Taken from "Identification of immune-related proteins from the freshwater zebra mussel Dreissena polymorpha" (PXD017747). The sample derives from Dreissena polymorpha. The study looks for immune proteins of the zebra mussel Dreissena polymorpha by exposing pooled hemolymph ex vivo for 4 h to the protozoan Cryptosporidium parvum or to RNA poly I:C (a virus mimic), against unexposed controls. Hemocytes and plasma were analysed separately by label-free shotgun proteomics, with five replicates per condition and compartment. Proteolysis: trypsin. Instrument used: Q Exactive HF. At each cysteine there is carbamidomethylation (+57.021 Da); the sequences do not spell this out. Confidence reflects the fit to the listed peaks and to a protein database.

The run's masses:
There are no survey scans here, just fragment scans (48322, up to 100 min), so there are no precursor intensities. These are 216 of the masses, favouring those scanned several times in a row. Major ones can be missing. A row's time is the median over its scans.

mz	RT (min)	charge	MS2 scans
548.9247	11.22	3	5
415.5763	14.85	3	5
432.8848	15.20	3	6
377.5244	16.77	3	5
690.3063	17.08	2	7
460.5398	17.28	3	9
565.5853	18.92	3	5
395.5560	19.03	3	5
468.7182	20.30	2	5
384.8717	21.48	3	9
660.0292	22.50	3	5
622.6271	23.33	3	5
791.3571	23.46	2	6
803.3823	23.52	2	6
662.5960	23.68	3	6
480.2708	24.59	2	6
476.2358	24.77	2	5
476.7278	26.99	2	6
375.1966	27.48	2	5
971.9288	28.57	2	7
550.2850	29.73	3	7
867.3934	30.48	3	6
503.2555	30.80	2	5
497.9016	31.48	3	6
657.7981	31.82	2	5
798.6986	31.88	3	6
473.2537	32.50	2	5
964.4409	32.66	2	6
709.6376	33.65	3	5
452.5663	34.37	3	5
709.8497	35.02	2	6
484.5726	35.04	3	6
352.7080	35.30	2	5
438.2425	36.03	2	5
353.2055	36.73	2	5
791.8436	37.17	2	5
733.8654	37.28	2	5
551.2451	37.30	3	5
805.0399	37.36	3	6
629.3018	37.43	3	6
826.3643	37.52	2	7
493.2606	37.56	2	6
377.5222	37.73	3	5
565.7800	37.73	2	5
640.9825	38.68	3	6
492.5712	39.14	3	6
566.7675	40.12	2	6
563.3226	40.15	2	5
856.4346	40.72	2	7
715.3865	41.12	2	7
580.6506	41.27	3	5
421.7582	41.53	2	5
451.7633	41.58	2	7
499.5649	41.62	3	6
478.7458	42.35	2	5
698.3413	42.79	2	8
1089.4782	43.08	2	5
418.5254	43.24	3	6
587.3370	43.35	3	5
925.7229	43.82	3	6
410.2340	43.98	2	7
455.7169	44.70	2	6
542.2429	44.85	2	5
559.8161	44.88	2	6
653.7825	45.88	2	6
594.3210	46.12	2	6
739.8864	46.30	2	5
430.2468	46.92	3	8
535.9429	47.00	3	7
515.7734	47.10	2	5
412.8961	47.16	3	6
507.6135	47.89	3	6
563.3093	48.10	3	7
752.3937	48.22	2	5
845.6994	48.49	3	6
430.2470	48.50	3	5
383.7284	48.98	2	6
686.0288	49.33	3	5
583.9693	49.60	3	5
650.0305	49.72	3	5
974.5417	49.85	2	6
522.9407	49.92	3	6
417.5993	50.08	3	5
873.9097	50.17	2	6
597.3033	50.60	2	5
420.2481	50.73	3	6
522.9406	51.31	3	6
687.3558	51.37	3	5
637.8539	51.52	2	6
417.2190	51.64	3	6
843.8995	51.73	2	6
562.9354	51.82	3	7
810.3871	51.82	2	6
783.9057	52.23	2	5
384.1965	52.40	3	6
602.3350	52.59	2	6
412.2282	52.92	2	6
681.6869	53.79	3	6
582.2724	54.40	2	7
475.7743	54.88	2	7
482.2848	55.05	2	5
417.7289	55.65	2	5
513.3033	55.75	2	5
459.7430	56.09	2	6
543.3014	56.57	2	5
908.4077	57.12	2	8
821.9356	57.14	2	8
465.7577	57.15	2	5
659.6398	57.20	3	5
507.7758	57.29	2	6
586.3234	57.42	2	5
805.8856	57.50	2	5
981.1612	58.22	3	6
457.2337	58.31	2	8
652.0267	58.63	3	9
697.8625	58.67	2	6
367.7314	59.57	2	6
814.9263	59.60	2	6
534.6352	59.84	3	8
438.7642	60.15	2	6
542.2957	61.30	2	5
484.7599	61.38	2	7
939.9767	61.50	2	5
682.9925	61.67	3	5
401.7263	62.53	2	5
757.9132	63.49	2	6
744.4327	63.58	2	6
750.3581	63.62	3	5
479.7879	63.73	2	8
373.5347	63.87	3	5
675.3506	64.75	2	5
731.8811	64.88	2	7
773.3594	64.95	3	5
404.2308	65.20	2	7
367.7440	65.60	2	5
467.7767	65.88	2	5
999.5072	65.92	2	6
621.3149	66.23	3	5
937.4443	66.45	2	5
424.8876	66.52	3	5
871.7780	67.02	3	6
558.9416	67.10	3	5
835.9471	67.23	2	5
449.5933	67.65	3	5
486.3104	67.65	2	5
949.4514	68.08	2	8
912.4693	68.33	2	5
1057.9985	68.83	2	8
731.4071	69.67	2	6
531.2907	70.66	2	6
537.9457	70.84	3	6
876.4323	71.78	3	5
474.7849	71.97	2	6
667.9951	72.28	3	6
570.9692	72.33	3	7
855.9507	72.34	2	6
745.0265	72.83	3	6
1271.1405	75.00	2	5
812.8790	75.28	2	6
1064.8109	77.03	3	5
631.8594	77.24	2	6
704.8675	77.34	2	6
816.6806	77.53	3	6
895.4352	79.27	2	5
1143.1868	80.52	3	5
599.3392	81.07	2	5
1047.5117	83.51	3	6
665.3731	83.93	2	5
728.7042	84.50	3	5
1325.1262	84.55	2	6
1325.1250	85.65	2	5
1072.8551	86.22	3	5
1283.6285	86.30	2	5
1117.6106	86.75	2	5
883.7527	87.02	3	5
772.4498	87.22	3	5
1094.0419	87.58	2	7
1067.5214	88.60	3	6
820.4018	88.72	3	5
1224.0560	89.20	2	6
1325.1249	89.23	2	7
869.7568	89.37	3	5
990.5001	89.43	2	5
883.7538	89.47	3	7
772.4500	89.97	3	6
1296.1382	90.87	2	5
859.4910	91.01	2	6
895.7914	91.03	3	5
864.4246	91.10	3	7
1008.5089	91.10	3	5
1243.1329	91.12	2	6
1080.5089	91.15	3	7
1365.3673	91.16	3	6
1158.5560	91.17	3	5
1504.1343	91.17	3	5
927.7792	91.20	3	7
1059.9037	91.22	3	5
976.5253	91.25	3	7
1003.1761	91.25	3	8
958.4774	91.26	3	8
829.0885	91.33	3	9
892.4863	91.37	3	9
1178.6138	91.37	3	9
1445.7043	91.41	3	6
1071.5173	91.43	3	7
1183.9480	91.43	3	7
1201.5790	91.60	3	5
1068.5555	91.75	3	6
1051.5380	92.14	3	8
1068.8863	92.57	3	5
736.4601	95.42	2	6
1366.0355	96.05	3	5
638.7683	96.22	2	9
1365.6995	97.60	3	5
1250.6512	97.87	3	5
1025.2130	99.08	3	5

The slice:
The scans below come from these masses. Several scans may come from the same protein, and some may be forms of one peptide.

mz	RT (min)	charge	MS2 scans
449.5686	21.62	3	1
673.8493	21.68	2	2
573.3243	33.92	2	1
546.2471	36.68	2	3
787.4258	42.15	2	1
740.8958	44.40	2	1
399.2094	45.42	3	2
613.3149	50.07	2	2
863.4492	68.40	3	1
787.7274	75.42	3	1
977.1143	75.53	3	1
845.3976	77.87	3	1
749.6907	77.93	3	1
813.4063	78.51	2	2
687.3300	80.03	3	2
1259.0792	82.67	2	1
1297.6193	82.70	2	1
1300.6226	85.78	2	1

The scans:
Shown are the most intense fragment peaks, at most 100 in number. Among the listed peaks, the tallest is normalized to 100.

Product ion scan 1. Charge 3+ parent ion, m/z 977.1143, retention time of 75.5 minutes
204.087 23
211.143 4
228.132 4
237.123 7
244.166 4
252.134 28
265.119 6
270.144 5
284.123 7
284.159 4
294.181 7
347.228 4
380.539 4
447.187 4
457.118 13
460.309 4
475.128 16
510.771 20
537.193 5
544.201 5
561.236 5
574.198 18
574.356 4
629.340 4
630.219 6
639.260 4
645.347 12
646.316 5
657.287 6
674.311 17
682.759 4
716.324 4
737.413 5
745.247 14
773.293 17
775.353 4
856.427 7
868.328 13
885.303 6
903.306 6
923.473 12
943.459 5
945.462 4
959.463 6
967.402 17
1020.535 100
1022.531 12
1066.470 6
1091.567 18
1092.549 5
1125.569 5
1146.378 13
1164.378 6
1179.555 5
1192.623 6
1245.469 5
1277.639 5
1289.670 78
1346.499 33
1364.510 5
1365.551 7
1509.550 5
Peptide call: CKDN[-17.0265]EDGTCTVTYLPTAPGEYNITVK
Probability: 70%
From: Uncharacterized protein (DPMN_118122, A0A9D4JN80), if the peptide is right
Explained peaks: 211.143 -> internal LP; 228.132 -> internal NI; 237.123 -> internal TY-CO; 252.134 -> internal PTA-H2O; 265.119 -> internal TY; 270.144 -> internal PTA; 284.123 -> internal PGE; 347.228 -> y3; 447.187 -> internal PGEY; 457.118 -> internal DN[-17.0265]ED; 460.309 -> y4; 510.771 -> y9++; 574.356 -> y5; 630.219 -> b5; 645.347 -> y12++; 674.311 -> internal PGEYNI; 682.759 -> b12++; 737.413 -> y6; 745.247 -> b6; 885.303 -> b8-H2O; 903.306 -> b8; 923.473 -> y8; 1020.535 -> y9; 1091.567 -> y10; 1146.378 -> b10-H2O; 1164.378 -> b10; 1192.623 -> y11; 1245.469 -> b11-H2O; 1289.670 -> y12; 1346.499 -> b12-H2O; 1364.510 -> b12; 1509.550 -> b13-H2O

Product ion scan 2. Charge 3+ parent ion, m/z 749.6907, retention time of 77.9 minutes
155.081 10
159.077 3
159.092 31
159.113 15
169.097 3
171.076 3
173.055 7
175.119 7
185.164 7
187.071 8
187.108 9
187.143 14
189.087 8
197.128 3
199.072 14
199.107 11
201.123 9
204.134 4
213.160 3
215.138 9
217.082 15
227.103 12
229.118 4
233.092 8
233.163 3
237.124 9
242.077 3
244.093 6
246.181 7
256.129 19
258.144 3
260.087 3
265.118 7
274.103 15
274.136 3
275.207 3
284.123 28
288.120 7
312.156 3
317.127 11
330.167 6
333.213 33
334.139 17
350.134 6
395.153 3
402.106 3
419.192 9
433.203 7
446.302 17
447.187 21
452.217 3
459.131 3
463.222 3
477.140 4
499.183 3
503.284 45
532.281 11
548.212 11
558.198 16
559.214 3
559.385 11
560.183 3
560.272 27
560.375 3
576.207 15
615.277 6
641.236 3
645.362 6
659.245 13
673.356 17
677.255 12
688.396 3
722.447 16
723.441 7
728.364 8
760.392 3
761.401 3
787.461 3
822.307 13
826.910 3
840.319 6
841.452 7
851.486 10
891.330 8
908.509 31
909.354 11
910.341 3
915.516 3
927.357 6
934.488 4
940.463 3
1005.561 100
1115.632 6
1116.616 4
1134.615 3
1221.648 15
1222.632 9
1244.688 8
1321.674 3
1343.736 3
Peptide call: DGSCGVTYSVSEPGEYLISVK
Probability: 99%
From: Uncharacterized protein (DPMN_118122, A0A9D4JN80)
Explained peaks: 155.081 -> internal PG; 159.077 -> internal GE-CO; 159.113 -> internal SV-CO; 169.097 -> internal SV-H2O; 173.055 -> b2; 187.071 -> internal GE; 187.108 -> internal SV; 189.087 -> internal SE-CO; 199.072 -> internal SE-H2O; 199.107 -> internal EP-CO; 201.123 -> internal VT; 215.138 -> y4-NH3++; 217.082 -> internal SE; 227.103 -> internal EP; 237.124 -> internal TY-CO; 242.077 -> b3-H2O; 246.181 -> y2; 258.144 -> internal GVT; 260.087 -> b3; 265.118 -> internal TY; 284.123 -> internal EPG; 317.127 -> internal CGV; 333.213 -> y3; 350.134 -> internal GEY; 402.106 -> b4-H2O; 446.302 -> y4; 447.187 -> internal PGEY; 459.131 -> b5-H2O; 463.222 -> internal GEYL; 477.140 -> b5; 503.284 -> y9++; 548.212 -> a6; 558.198 -> b6-H2O; 559.385 -> y5; 560.272 -> internal PGEYL; 576.207 -> b6; 659.245 -> b7-H2O; 673.356 -> internal PGEYLI; 677.255 -> b7; 722.447 -> y6; 822.307 -> b8-H2O; 840.319 -> b8; 851.486 -> y7; 908.509 -> y8; 927.357 -> b9; 1005.561 -> y9; 1134.615 -> y10; 1221.648 -> y11

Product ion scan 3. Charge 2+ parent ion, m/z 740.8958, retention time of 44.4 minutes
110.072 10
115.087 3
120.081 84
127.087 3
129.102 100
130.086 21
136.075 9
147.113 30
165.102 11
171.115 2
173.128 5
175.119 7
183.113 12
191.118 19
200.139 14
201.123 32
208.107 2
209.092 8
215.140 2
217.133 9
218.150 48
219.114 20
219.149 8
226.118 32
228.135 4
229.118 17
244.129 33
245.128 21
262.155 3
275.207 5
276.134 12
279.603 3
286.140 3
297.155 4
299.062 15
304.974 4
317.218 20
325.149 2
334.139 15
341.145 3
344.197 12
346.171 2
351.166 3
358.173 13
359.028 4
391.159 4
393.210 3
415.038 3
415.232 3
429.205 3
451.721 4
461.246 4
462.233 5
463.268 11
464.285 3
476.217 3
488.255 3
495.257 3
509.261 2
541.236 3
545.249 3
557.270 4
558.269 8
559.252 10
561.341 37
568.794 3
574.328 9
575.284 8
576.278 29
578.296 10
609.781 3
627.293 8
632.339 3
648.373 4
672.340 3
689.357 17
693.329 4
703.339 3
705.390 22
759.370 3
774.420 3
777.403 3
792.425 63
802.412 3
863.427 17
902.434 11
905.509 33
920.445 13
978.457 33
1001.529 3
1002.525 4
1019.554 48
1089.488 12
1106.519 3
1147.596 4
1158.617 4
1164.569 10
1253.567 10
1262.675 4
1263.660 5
Peptide call: FADKNISGSPFVAK
Probability: 99%
From: Uncharacterized protein (DPMN_118122, A0A9D4JN80)
Explained peaks: 120.081 -> imm. F; 129.102 -> y1-H2O; 130.086 -> y1-NH3; 147.113 -> y1; 171.115 -> internal VA; 191.118 -> a2; 200.139 -> y2-H2O; 201.123 -> y2-NH3; 217.133 -> internal PF-CO; 218.150 -> y2; 219.114 -> b2; 228.135 -> internal NI; 244.129 -> internal DK; 245.128 -> internal PF; 317.218 -> y3; 334.139 -> b3; 344.197 -> y7-H2O++; 358.173 -> internal DKN; 415.232 -> internal PFVA; 451.721 -> b9-H2O++; 462.233 -> b4; 464.285 -> y4; 509.261 -> b10++; 558.269 -> b5-H2O; 559.252 -> b5-NH3; 561.341 -> y5; 574.328 -> y11++; 576.278 -> b5; 648.373 -> y6; 672.340 -> b6-NH3; 689.357 -> b6; 705.390 -> y7; 759.370 -> b7-NH3; 774.420 -> y8-H2O; 792.425 -> y8; 902.434 -> b9-H2O; 905.509 -> y9; 920.445 -> b9; 1001.529 -> y10-H2O; 1002.525 -> y10-NH3; 1019.554 -> y10; 1164.569 -> b11; 1262.675 -> y12

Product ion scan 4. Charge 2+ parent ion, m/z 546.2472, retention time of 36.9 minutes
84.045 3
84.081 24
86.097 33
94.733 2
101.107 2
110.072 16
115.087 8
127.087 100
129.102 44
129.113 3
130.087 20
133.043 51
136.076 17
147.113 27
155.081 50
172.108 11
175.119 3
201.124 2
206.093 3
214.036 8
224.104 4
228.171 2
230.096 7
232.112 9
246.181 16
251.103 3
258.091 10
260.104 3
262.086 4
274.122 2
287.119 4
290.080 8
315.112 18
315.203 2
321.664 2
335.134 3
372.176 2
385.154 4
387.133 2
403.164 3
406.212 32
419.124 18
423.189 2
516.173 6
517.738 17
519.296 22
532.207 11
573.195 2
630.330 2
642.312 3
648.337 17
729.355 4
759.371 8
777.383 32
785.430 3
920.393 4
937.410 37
Peptide call: GPCEELCVK
Probability: 99%
From: Uncharacterized protein (DPMN_118122, A0A9D4JN80)
Explained peaks: 84.045 -> imm. E-H2O; 84.081 -> imm. K-NH3; 86.097 -> imm. L/I; 101.107 -> imm. K; 127.087 -> a2; 129.102 -> y1-H2O; 130.087 -> y1-NH3; 133.043 -> imm. C(cam); 147.113 -> y1; 155.081 -> b2; 228.171 -> y2-H2O; 230.096 -> internal PC-CO; 232.112 -> internal CV-CO; 246.181 -> y2; 258.091 -> internal PC; 260.104 -> internal CV; 262.086 -> internal CE-CO; 274.122 -> internal LC; 287.119 -> a3; 290.080 -> internal CE; 315.112 -> b3; 372.176 -> internal EEL; 385.154 -> internal ELC-H2O; 387.133 -> internal PCE; 403.164 -> internal ELC; 406.212 -> y3; 419.124 -> internal CEE; 516.173 -> internal PCEE; 517.738 -> y8++; 519.296 -> y4; 532.207 -> internal CEEL; 573.195 -> b5; 630.330 -> y5-H2O; 648.337 -> y5; 759.371 -> y6-H2O; 777.383 -> y6; 920.393 -> y7-NH3; 937.410 -> y7

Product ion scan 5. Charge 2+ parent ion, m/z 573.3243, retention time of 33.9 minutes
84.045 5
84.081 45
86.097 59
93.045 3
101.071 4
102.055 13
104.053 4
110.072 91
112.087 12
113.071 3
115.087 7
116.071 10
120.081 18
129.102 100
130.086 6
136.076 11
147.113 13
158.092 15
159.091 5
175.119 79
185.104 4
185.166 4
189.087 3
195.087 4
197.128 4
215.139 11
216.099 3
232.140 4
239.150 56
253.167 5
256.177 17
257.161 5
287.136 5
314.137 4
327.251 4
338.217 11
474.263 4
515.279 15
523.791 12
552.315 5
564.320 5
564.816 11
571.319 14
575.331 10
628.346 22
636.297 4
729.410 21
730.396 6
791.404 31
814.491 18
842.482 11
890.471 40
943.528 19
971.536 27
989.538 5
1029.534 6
Peptide call: VRVYGPGLER
Probability: 99%
From: Uncharacterized protein (DPMN_118122, A0A9D4JN80)
Explained peaks: 84.045 -> imm. E-H2O; 86.097 -> imm. L/I; 102.055 -> imm. E; 112.087 -> imm. R-NH3; 136.076 -> imm. Y; 158.092 -> y1-NH3; 175.119 -> y1; 239.150 -> b2-NH3; 256.177 -> b2; 287.136 -> y2-NH3; 327.251 -> a3; 338.217 -> b3-NH3; 474.263 -> y4; 515.279 -> y9-NH3++; 523.791 -> y9++; 564.320 -> parent-H2O++; 564.816 -> parent-NH3++; 571.319 -> y5; 575.331 -> b5; 628.346 -> y6; 729.410 -> b7; 791.404 -> y7; 814.491 -> a8; 842.482 -> b8; 890.471 -> y8; 971.536 -> b9

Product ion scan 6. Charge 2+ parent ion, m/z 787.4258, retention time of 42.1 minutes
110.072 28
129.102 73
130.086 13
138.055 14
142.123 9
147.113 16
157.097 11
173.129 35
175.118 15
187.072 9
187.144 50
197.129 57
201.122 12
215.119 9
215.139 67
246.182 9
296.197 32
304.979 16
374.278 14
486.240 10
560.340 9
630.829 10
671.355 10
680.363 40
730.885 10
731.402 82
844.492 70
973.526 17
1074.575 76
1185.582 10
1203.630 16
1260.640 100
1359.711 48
Peptide call: ITVGETELGNADKVK
Probability: 99%
From: Uncharacterized protein (DPMN_118122, A0A9D4JN80)
Explained peaks: 129.102 -> y1-H2O; 130.086 -> y1-NH3; 147.113 -> y1; 157.097 -> internal VG; 173.129 -> internal TV-CO; 187.072 -> internal GE; 187.144 -> a2; 197.129 -> b2-H2O; 201.122 -> internal TV; 215.139 -> b2; 246.182 -> y2; 296.197 -> b3-H2O; 374.278 -> y3; 560.340 -> y5; 630.829 -> y12++; 671.355 -> y13-H2O++; 680.363 -> y13++; 730.885 -> y14++; 731.402 -> y7; 844.492 -> y8; 973.526 -> y9; 1074.575 -> y10; 1203.630 -> y11; 1260.640 -> y12; 1359.711 -> y13

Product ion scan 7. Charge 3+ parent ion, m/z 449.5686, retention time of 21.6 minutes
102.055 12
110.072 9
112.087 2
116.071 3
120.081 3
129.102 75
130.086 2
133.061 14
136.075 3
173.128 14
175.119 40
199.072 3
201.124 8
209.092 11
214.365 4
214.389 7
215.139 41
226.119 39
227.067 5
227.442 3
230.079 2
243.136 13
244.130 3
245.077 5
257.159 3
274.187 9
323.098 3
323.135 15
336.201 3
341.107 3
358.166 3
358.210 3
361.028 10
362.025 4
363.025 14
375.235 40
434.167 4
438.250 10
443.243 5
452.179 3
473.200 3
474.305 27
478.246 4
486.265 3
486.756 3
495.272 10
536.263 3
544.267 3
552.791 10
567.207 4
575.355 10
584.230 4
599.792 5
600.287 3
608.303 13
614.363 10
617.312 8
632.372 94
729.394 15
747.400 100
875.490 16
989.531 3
Peptide call: IEDNKDGTVTVR
Probability: 99%
From: Uncharacterized protein (DPMN_118122, A0A9D4JN80)
Explained peaks: 102.055 -> imm. E; 112.087 -> imm. R-NH3; 173.128 -> internal TV-CO; 175.119 -> y1; 201.124 -> internal TV; 215.139 -> a2; 227.067 -> internal ED-H2O; 230.079 -> internal DN; 243.136 -> b2; 244.130 -> internal KD; 245.077 -> internal ED; 257.159 -> y2-NH3; 274.187 -> y2; 358.166 -> b3; 358.210 -> y3-NH3; 375.235 -> y3; 438.250 -> y8++; 473.200 -> internal DNKD; 474.305 -> y4; 486.265 -> y9-H2O++; 486.756 -> y9-NH3++; 495.272 -> y9++; 544.267 -> y10-NH3++; 552.791 -> y10++; 575.355 -> y5; 608.303 -> y11-H2O++; 614.363 -> y6-H2O; 617.312 -> y11++; 632.372 -> y6; 729.394 -> y7-H2O; 747.400 -> y7; 875.490 -> y8; 989.531 -> y9

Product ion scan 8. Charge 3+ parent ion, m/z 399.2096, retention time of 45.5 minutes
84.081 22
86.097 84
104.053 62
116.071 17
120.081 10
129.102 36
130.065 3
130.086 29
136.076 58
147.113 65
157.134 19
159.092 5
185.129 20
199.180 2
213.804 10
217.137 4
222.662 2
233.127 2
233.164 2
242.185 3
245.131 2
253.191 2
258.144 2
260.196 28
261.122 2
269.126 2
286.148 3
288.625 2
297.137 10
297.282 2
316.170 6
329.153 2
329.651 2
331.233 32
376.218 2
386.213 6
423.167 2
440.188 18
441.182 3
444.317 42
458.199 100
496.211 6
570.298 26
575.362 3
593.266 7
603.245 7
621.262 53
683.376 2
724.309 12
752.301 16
Peptide call: ERGDYMLAIK
Probability: 99%
From: Uncharacterized protein (DPMN_118122, A0A9D4JN80)
Explained peaks: 84.081 -> imm. K-NH3; 86.097 -> imm. L/I; 104.053 -> imm. M; 129.102 -> y1-H2O; 130.086 -> y1-NH3; 136.076 -> imm. Y; 147.113 -> y1; 157.134 -> internal LA-CO; 185.129 -> internal LA; 217.137 -> internal ML-CO; 222.662 -> y4++; 242.185 -> y2-H2O; 245.131 -> internal ML; 260.196 -> y2; 269.126 -> b2-NH3; 286.148 -> b2; 316.170 -> internal MLA; 329.153 -> internal RGD; 331.233 -> y3; 440.188 -> b4-H2O; 444.317 -> y4; 458.199 -> b4; 575.362 -> y5; 593.266 -> a5; 603.245 -> b5-H2O; 621.262 -> b5; 724.309 -> a6; 752.301 -> b6

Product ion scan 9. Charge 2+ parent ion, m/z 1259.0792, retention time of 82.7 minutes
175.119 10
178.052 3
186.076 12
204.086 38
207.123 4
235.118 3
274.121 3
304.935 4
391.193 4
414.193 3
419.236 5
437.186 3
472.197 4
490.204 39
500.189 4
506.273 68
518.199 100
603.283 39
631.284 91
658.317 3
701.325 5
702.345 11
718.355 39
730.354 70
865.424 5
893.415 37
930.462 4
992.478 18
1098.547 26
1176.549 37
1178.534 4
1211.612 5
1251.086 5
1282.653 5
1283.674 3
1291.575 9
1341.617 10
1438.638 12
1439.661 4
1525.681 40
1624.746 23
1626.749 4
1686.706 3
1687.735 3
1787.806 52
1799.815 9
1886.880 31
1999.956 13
Peptide call: EN[-17.0265]GPHLVYVSFDGCQIPDSPFR
Probability: 70%
From: Uncharacterized protein (DPMN_118122, A0A9D4JN80), if the peptide is right
Explained peaks: 175.119 -> y1; 207.123 -> internal PH-CO; 235.118 -> internal PH; 419.236 -> y3; 490.204 -> a5; 500.189 -> b5-H2O; 506.273 -> y4; 518.199 -> b5; 603.283 -> y5-H2O; 631.284 -> b6; 701.325 -> y6-NH3; 718.355 -> y6; 730.354 -> b7; 865.424 -> a8; 893.415 -> b8; 992.478 -> b9; 1176.549 -> y10; 1291.575 -> y11; 1341.617 -> b12; 1438.638 -> y12; 1525.681 -> y13; 1624.746 -> y14; 1686.706 -> b15; 1787.806 -> y15; 1799.815 -> b16; 1886.880 -> y16; 1999.956 -> y17

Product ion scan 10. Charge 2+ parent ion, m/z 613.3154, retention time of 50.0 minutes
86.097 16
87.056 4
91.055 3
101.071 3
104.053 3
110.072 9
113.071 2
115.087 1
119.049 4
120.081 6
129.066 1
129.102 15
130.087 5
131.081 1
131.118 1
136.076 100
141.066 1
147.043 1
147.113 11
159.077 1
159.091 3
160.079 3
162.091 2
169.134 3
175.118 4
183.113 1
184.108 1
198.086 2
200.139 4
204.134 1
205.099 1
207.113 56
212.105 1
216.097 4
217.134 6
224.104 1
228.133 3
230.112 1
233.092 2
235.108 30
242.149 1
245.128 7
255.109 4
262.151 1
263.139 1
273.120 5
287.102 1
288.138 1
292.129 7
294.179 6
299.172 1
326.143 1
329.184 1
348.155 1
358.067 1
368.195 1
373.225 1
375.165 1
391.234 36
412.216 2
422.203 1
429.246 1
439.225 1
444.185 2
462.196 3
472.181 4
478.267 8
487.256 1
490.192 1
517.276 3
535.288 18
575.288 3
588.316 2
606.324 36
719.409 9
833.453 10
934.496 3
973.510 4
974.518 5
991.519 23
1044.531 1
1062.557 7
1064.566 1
Peptide call: YAGTNIAGSPFK
Probability: 99%
From: Uncharacterized protein (DPMN_118122, A0A9D4JN80)
Explained peaks: 86.097 -> imm. L/I; 87.056 -> imm. N; 101.071 -> internal AG-CO; 120.081 -> imm. F; 129.066 -> internal AG; 129.102 -> y1-H2O; 130.087 -> y1-NH3; 131.081 -> internal GT-CO; 136.076 -> imm. Y; 141.066 -> internal GT-H2O; 147.113 -> y1; 159.077 -> internal GT; 198.086 -> internal TN-H2O; 200.139 -> internal NI-CO; 207.113 -> a2; 212.105 -> internal AGT-H2O; 216.097 -> internal TN; 217.134 -> internal PF-CO; 228.133 -> internal NI; 230.112 -> internal AGT; 235.108 -> b2; 242.149 -> internal IAG; 245.128 -> internal PF; 255.109 -> internal GTN-H2O; 273.120 -> internal GTN; 292.129 -> b3; 294.179 -> y2; 299.172 -> internal NIA; 329.184 -> internal TNI; 373.225 -> y3-H2O; 375.165 -> b4-H2O; 391.234 -> y3; 478.267 -> y4; 487.256 -> y10-H2O++; 490.192 -> b5-NH3; 517.276 -> y5-H2O; 535.288 -> y5; 588.316 -> y6-H2O; 606.324 -> y6; 719.409 -> y7; 833.453 -> y8; 934.496 -> y9; 973.510 -> y10-H2O; 991.519 -> y10; 1062.557 -> y11

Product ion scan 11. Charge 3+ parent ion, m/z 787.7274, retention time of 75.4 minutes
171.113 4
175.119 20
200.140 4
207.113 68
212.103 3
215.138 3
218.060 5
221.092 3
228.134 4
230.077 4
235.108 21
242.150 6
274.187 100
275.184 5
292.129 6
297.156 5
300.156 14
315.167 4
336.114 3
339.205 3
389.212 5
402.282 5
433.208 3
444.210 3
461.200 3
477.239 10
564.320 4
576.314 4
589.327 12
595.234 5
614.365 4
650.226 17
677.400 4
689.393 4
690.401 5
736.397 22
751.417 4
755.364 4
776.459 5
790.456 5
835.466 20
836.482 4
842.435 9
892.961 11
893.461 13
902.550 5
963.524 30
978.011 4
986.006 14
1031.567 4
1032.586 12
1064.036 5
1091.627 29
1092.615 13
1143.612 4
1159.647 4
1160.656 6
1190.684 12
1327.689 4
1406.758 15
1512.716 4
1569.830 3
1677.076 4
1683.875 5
Peptide call: AYGDGLTGGYTDVKQVFTVDVR
Probability: 99%
From: Uncharacterized protein (DPMN_118122, A0A9D4JN80)
Explained peaks: 171.113 -> internal GL; 175.119 -> y1; 200.140 -> internal QV-CO; 207.113 -> a2; 215.138 -> internal LT; 221.092 -> internal YG; 228.134 -> internal QV; 230.077 -> internal GDG; 235.108 -> b2; 274.187 -> y2; 292.129 -> b3; 389.212 -> y3; 589.327 -> y5; 736.397 -> y6; 835.466 -> y7; 842.435 -> y15++; 892.961 -> y16++; 893.461 -> y16++ iso1; 963.524 -> y8; 978.011 -> y18++; 1064.036 -> y20++; 1091.627 -> y9; 1190.684 -> y10; 1406.758 -> y12; 1569.830 -> y13; 1683.875 -> y15

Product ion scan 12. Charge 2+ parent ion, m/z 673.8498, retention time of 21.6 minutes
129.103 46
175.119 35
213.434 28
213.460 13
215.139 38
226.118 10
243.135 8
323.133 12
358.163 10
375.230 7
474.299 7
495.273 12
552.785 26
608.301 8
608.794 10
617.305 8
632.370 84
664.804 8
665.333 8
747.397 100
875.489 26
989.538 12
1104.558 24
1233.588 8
The same neutral mass as scan 7, at another charge and at about the same time. The peaks in common include scan 7's y4, y6, y7, y8, y9, y9++, y10++ and y11++.
Peptide call: IEDNKDGTVTVR
Probability: 99%
From: Uncharacterized protein (DPMN_118122, A0A9D4JN80)
Explained peaks: 175.119 -> y1; 215.139 -> a2; 243.135 -> b2; 358.163 -> b3; 375.230 -> y3; 474.299 -> y4; 495.273 -> y9++; 552.785 -> y10++; 608.301 -> y11-H2O++; 608.794 -> y11-NH3++; 617.305 -> y11++; 632.370 -> y6; 665.333 -> parent-NH3++; 747.397 -> y7; 875.489 -> y8; 989.538 -> y9; 1104.558 -> y10; 1233.588 -> y11

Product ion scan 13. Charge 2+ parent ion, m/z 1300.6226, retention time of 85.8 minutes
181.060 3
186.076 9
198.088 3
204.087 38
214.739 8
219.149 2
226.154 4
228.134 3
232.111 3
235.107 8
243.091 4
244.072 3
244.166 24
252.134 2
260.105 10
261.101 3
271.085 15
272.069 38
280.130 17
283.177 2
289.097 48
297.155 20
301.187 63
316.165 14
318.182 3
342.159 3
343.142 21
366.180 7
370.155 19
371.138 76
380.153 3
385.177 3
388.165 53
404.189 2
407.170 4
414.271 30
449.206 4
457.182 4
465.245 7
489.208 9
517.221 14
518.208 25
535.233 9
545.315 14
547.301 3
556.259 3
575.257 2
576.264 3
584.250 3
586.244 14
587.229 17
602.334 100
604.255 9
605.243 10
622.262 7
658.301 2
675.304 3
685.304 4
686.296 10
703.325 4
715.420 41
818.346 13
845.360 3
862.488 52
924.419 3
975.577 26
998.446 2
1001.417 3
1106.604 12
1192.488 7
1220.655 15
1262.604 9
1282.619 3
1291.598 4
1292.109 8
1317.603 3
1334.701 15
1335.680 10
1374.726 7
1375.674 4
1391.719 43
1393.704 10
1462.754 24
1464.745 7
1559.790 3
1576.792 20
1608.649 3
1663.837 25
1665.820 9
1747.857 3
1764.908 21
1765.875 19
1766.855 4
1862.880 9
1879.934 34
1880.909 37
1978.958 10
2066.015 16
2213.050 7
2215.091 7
Peptide call: QCVFSVDTSNAGNNMLFIGMIGPK
Probability: 99%
From: Uncharacterized protein (DPMN_118122, A0A9D4JN80)
Explained peaks: 226.154 -> y2-H2O; 232.111 -> internal CV-CO; 235.107 -> internal FS; 244.166 -> y2; 260.105 -> internal CV; 261.101 -> a2; 271.085 -> b2-H2O; 272.069 -> b2-NH3; 283.177 -> y3-H2O; 289.097 -> b2; 301.187 -> y3; 318.182 -> internal FIG; 370.155 -> b3-H2O; 371.138 -> b3-NH3; 388.165 -> b3; 414.271 -> y4; 449.206 -> internal FSVD; 517.221 -> b4-H2O; 518.208 -> b4-NH3; 535.233 -> b4; 545.315 -> y5; 602.334 -> y6; 604.255 -> b5-H2O; 605.243 -> b5-NH3; 622.262 -> b5; 703.325 -> b6-H2O; 715.420 -> y7; 818.346 -> b7-H2O; 862.488 -> y8; 975.577 -> y9; 1106.604 -> y10; 1192.488 -> b11-NH3; 1220.655 -> y11; 1291.598 -> parent-H2O++; 1292.109 -> parent-NH3++; 1334.701 -> y12; 1391.719 -> y13; 1462.754 -> y14; 1559.790 -> y15-NH3; 1576.792 -> y15; 1608.649 -> b15-NH3; 1663.837 -> y16; 1747.857 -> y17-NH3; 1764.908 -> y17; 1862.880 -> y18-NH3; 1879.934 -> y18; 1978.958 -> y19; 2066.015 -> y20; 2213.050 -> y21

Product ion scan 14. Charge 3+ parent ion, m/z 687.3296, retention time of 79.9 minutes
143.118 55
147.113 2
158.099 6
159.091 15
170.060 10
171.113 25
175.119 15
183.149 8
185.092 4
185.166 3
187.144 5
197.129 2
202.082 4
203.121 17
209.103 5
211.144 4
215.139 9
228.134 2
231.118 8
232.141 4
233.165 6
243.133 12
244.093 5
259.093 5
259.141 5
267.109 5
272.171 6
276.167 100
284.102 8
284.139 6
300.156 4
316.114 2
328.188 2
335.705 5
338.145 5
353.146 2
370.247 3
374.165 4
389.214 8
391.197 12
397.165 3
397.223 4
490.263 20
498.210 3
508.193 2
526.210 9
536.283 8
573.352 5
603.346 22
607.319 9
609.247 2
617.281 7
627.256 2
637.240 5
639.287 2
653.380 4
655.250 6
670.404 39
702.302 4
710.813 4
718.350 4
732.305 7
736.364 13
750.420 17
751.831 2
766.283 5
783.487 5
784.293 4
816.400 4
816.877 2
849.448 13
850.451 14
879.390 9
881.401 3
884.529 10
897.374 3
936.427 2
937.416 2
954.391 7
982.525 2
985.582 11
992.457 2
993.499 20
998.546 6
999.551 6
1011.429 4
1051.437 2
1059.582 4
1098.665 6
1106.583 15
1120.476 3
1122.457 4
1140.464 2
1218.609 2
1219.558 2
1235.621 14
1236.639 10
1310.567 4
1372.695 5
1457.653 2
Peptide call: GLEEGMAHEINEFIVDTR
Probability: 99%
From: Uncharacterized protein (DPMN_118122, A0A9D4JN80)
Explained peaks: 143.118 -> a2; 171.113 -> b2; 175.119 -> y1; 209.103 -> internal AH; 215.139 -> internal LE-CO; 228.134 -> internal IN; 243.133 -> internal LE; 244.093 -> internal NE; 259.093 -> internal EE; 259.141 -> y2-NH3; 267.109 -> internal HE; 276.167 -> y2; 300.156 -> b3; 316.114 -> internal EEG; 328.188 -> internal IVD; 338.145 -> internal AHE; 374.165 -> y3-NH3; 391.197 -> y3; 397.165 -> internal GMAH; 490.263 -> y4; 603.346 -> y5; 750.420 -> y6; 816.400 -> y14++; 936.427 -> y16-H2O++; 954.391 -> b9; 993.499 -> y8; 1106.583 -> y9; 1218.609 -> y10-NH3; 1235.621 -> y10; 1310.567 -> b12; 1372.695 -> y11; 1457.653 -> b13
Looks chimeric with: VKDVILESNPLLEAFGNAK (3+), giving 147.113 -> y1; 389.214 -> y4; 536.283 -> y5; 607.319 -> y6; 736.364 -> y7; 849.448 -> y8; 998.546 -> b9; 1059.582 -> y10

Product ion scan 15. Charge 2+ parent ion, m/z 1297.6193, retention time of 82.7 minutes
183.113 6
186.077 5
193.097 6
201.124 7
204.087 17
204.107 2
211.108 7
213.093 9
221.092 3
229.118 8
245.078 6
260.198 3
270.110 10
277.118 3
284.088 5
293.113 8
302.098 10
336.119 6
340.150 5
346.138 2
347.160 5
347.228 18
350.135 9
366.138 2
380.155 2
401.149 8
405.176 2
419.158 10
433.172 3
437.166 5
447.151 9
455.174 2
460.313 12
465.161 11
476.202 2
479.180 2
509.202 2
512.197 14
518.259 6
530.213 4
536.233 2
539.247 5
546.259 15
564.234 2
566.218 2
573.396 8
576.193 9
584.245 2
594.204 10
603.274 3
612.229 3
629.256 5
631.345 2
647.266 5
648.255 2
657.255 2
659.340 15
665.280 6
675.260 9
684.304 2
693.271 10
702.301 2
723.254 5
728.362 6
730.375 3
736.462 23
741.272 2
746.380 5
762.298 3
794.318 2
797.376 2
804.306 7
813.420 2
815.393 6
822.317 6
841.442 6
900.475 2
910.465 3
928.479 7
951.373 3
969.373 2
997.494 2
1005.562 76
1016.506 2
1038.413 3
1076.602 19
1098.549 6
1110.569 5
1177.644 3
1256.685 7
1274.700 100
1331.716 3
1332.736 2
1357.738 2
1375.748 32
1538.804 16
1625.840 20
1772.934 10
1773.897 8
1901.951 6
Peptide call: EVEDGYEFSYTPTAPGDYLISIK
Probability: 99%
From: Uncharacterized protein (DPMN_118122, A0A9D4JN80)
Explained peaks: 193.097 -> internal GY-CO; 201.124 -> a2; 211.108 -> b2-H2O; 221.092 -> internal GY; 229.118 -> b2; 245.078 -> internal ED; 260.198 -> y2; 270.110 -> internal PGD; 277.118 -> internal EF; 284.088 -> internal EDG-H2O; 293.113 -> internal YE; 302.098 -> internal EDG; 336.119 -> internal DGY; 340.150 -> b3-H2O; 347.228 -> y3; 350.135 -> internal GYE; 433.172 -> internal PGDY; 455.174 -> b4-H2O; 460.313 -> y4; 465.161 -> internal EDGY; 512.197 -> b5-H2O; 530.213 -> b5; 539.247 -> internal PTAPGD; 546.259 -> internal PGDYL; 573.396 -> y5; 659.340 -> internal PGDYLI; 665.280 -> a6; 675.260 -> b6-H2O; 693.271 -> b6; 736.462 -> y6; 794.318 -> a7; 804.306 -> b7-H2O; 813.420 -> y15++; 822.317 -> b7; 951.373 -> b8-H2O; 969.373 -> b8; 1005.562 -> y9; 1038.413 -> b9-H2O; 1076.602 -> y10; 1177.644 -> y11; 1256.685 -> y12-H2O; 1274.700 -> y12; 1357.738 -> y13-H2O; 1375.748 -> y13; 1538.804 -> y14; 1625.840 -> y15; 1901.951 -> y17

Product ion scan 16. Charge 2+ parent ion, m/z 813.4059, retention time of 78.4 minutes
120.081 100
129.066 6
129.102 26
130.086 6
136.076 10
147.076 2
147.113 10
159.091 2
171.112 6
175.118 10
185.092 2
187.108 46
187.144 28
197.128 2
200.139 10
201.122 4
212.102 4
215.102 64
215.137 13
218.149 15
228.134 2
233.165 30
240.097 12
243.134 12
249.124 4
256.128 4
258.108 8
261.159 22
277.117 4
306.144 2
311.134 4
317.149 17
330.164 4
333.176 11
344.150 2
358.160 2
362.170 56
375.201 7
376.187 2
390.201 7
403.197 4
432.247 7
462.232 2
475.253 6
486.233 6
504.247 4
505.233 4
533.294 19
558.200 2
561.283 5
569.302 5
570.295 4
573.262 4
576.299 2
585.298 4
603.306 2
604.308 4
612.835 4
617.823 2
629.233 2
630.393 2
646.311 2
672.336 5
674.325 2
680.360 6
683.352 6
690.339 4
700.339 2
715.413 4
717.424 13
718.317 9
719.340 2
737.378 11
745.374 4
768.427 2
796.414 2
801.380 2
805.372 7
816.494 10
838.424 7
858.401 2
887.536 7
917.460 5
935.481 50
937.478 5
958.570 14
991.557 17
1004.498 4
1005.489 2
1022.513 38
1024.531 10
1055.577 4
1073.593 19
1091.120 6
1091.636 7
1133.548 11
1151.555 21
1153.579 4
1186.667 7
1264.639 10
Peptide call: DVFLESPTGFTVDAK
Probability: 99%
From: Uncharacterized protein (DPMN_118122, A0A9D4JN80)
Explained peaks: 120.081 -> imm. F; 129.102 -> y1-H2O; 130.086 -> y1-NH3; 147.113 -> y1; 185.092 -> internal SP; 187.108 -> a2; 200.139 -> y2-H2O; 201.122 -> y2-NH3; 215.102 -> b2; 215.137 -> internal LE-CO; 218.149 -> y2; 233.165 -> internal FL-CO; 243.134 -> internal LE; 249.124 -> internal FT; 256.128 -> internal PTG; 261.159 -> internal FL; 306.144 -> internal TGF; 330.164 -> internal LES; 333.176 -> y3; 362.170 -> b3; 390.201 -> internal FLE; 403.197 -> internal PTGF; 432.247 -> y4; 475.253 -> b4; 504.247 -> internal PTGFT; 533.294 -> y5; 680.360 -> y6; 737.378 -> y7; 838.424 -> y8; 935.481 -> y9; 1004.498 -> y10-H2O; 1005.489 -> y10-NH3; 1022.513 -> y10; 1133.548 -> y11-H2O; 1151.555 -> y11; 1264.639 -> y12

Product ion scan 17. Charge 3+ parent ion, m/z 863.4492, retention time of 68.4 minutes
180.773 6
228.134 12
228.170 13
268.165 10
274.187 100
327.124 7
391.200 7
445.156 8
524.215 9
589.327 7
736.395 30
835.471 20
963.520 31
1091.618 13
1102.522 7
Against scan 11, this peptide measures about 227.17 Da heavier. Shared peaks include that scan's y2, y5, y6, y7, y8 and y9.
Peptide call: VKAYGDGLTGGYTDVKQVFTVDVR
Probability: 90%
From: Uncharacterized protein (DPMN_118122, A0A9D4JN80)
Explained peaks: 228.134 -> internal QV; 228.170 -> b2; 274.187 -> y2; 589.327 -> y5; 736.395 -> y6; 835.471 -> y7; 963.520 -> y8; 1091.618 -> y9

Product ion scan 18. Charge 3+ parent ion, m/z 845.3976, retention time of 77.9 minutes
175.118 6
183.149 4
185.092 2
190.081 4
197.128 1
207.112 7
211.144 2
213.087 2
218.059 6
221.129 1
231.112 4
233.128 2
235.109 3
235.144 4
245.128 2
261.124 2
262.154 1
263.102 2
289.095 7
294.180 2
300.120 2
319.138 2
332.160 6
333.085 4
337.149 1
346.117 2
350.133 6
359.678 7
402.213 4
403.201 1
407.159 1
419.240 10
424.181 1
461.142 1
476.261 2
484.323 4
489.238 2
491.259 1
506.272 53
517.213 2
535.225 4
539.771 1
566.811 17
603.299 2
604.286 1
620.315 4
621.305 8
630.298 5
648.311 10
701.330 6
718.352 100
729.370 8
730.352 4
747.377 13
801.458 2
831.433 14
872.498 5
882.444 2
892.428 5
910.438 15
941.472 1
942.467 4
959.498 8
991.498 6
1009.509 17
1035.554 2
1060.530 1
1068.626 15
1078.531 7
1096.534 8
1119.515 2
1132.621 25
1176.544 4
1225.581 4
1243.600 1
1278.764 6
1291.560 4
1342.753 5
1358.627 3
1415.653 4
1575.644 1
Peptide call: ENGPHLVYVSFDGCQIPDSPFR
Probability: 99%
From: Uncharacterized protein (DPMN_118122, A0A9D4JN80)
Explained peaks: 175.118 -> y1; 183.149 -> internal IP-CO; 185.092 -> internal SP; 207.112 -> internal SF-CO; 211.144 -> internal IP; 213.087 -> internal PD; 218.059 -> internal GC; 235.109 -> internal SF; 245.128 -> y4-NH3++; 263.102 -> internal FD; 289.095 -> internal CQ; 300.120 -> internal PDS; 332.160 -> internal SPF; 333.085 -> internal DGC; 346.117 -> internal GCQ; 350.133 -> internal SFD; 359.678 -> y6++; 402.213 -> y3-NH3; 419.240 -> y3; 461.142 -> internal DGCQ; 489.238 -> y4-NH3; 506.272 -> y4; 517.213 -> b5-H2O; 535.225 -> b5; 539.771 -> b10-H2O++; 620.315 -> a6; 621.305 -> y5; 630.298 -> b6-H2O; 648.311 -> b6; 701.330 -> y6-NH3; 718.352 -> y6; 729.370 -> b7-H2O; 730.352 -> b7-NH3; 747.377 -> b7; 831.433 -> y7; 882.444 -> a8; 892.428 -> b8-H2O; 910.438 -> b8; 941.472 -> y8-H2O; 942.467 -> y8-NH3; 959.498 -> y8; 991.498 -> b9-H2O; 1009.509 -> b9; 1078.531 -> b10-H2O; 1096.534 -> b10; 1119.515 -> y9; 1176.544 -> y10; 1225.581 -> b11-H2O; 1243.600 -> b11; 1291.560 -> y11; 1358.627 -> b12; 1415.653 -> b13

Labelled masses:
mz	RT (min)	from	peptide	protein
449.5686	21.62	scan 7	IEDNKDGTVTVR	Uncharacterized protein (A0A9D4JN80)
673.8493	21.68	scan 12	IEDNKDGTVTVR	Uncharacterized protein (A0A9D4JN80)
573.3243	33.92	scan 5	VRVYGPGLER	Uncharacterized protein (A0A9D4JN80)
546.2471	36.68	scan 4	GPCEELCVK	Uncharacterized protein (A0A9D4JN80)
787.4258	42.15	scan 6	ITVGETELGNADKVK	Uncharacterized protein (A0A9D4JN80)
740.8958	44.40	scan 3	FADKNISGSPFVAK	Uncharacterized protein (A0A9D4JN80)
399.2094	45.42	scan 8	ERGDYMLAIK	Uncharacterized protein (A0A9D4JN80)
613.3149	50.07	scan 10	YAGTNIAGSPFK	Uncharacterized protein (A0A9D4JN80)
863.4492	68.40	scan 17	VKAYGDGLTGGYTDVKQVFTVDVR	Uncharacterized protein (A0A9D4JN80)
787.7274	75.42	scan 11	AYGDGLTGGYTDVKQVFTVDVR	Uncharacterized protein (A0A9D4JN80)
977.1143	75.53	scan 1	CKDN[-17.0265]EDGTCTVTYLPTAPGEYNITVK (uncertain)	Uncharacterized protein (A0A9D4JN80), if the peptide is right
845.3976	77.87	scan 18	ENGPHLVYVSFDGCQIPDSPFR	Uncharacterized protein (A0A9D4JN80)
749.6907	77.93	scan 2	DGSCGVTYSVSEPGEYLISVK	Uncharacterized protein (A0A9D4JN80)
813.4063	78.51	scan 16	DVFLESPTGFTVDAK	Uncharacterized protein (A0A9D4JN80)
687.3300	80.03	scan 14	GLEEGMAHEINEFIVDTR	Uncharacterized protein (A0A9D4JN80)
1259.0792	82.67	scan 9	EN[-17.0265]GPHLVYVSFDGCQIPDSPFR (uncertain)	Uncharacterized protein (A0A9D4JN80), if the peptide is right
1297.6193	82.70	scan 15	EVEDGYEFSYTPTAPGDYLISIK	Uncharacterized protein (A0A9D4JN80)
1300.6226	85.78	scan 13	QCVFSVDTSNAGNNMLFIGMIGPK	Uncharacterized protein (A0A9D4JN80)

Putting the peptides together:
- Scans 2, 3, 4, 5, 6, 7, 8, 10, 11, 12, 13, 14, 15, 16, 17 and 18: 15 peptides of Uncharacterized protein (DPMN_118122, A0A9D4JN80). These scans cover residues 2488-2512, 2587-2610, 3015-3026, 3133-3146, 3230-3244, 3249-3266, 3485-3505, 3592-3613, 3672-3706, 3766-3798 and 3813-3822 of its 3838 residues. Scans 1 and 9 may belong here too.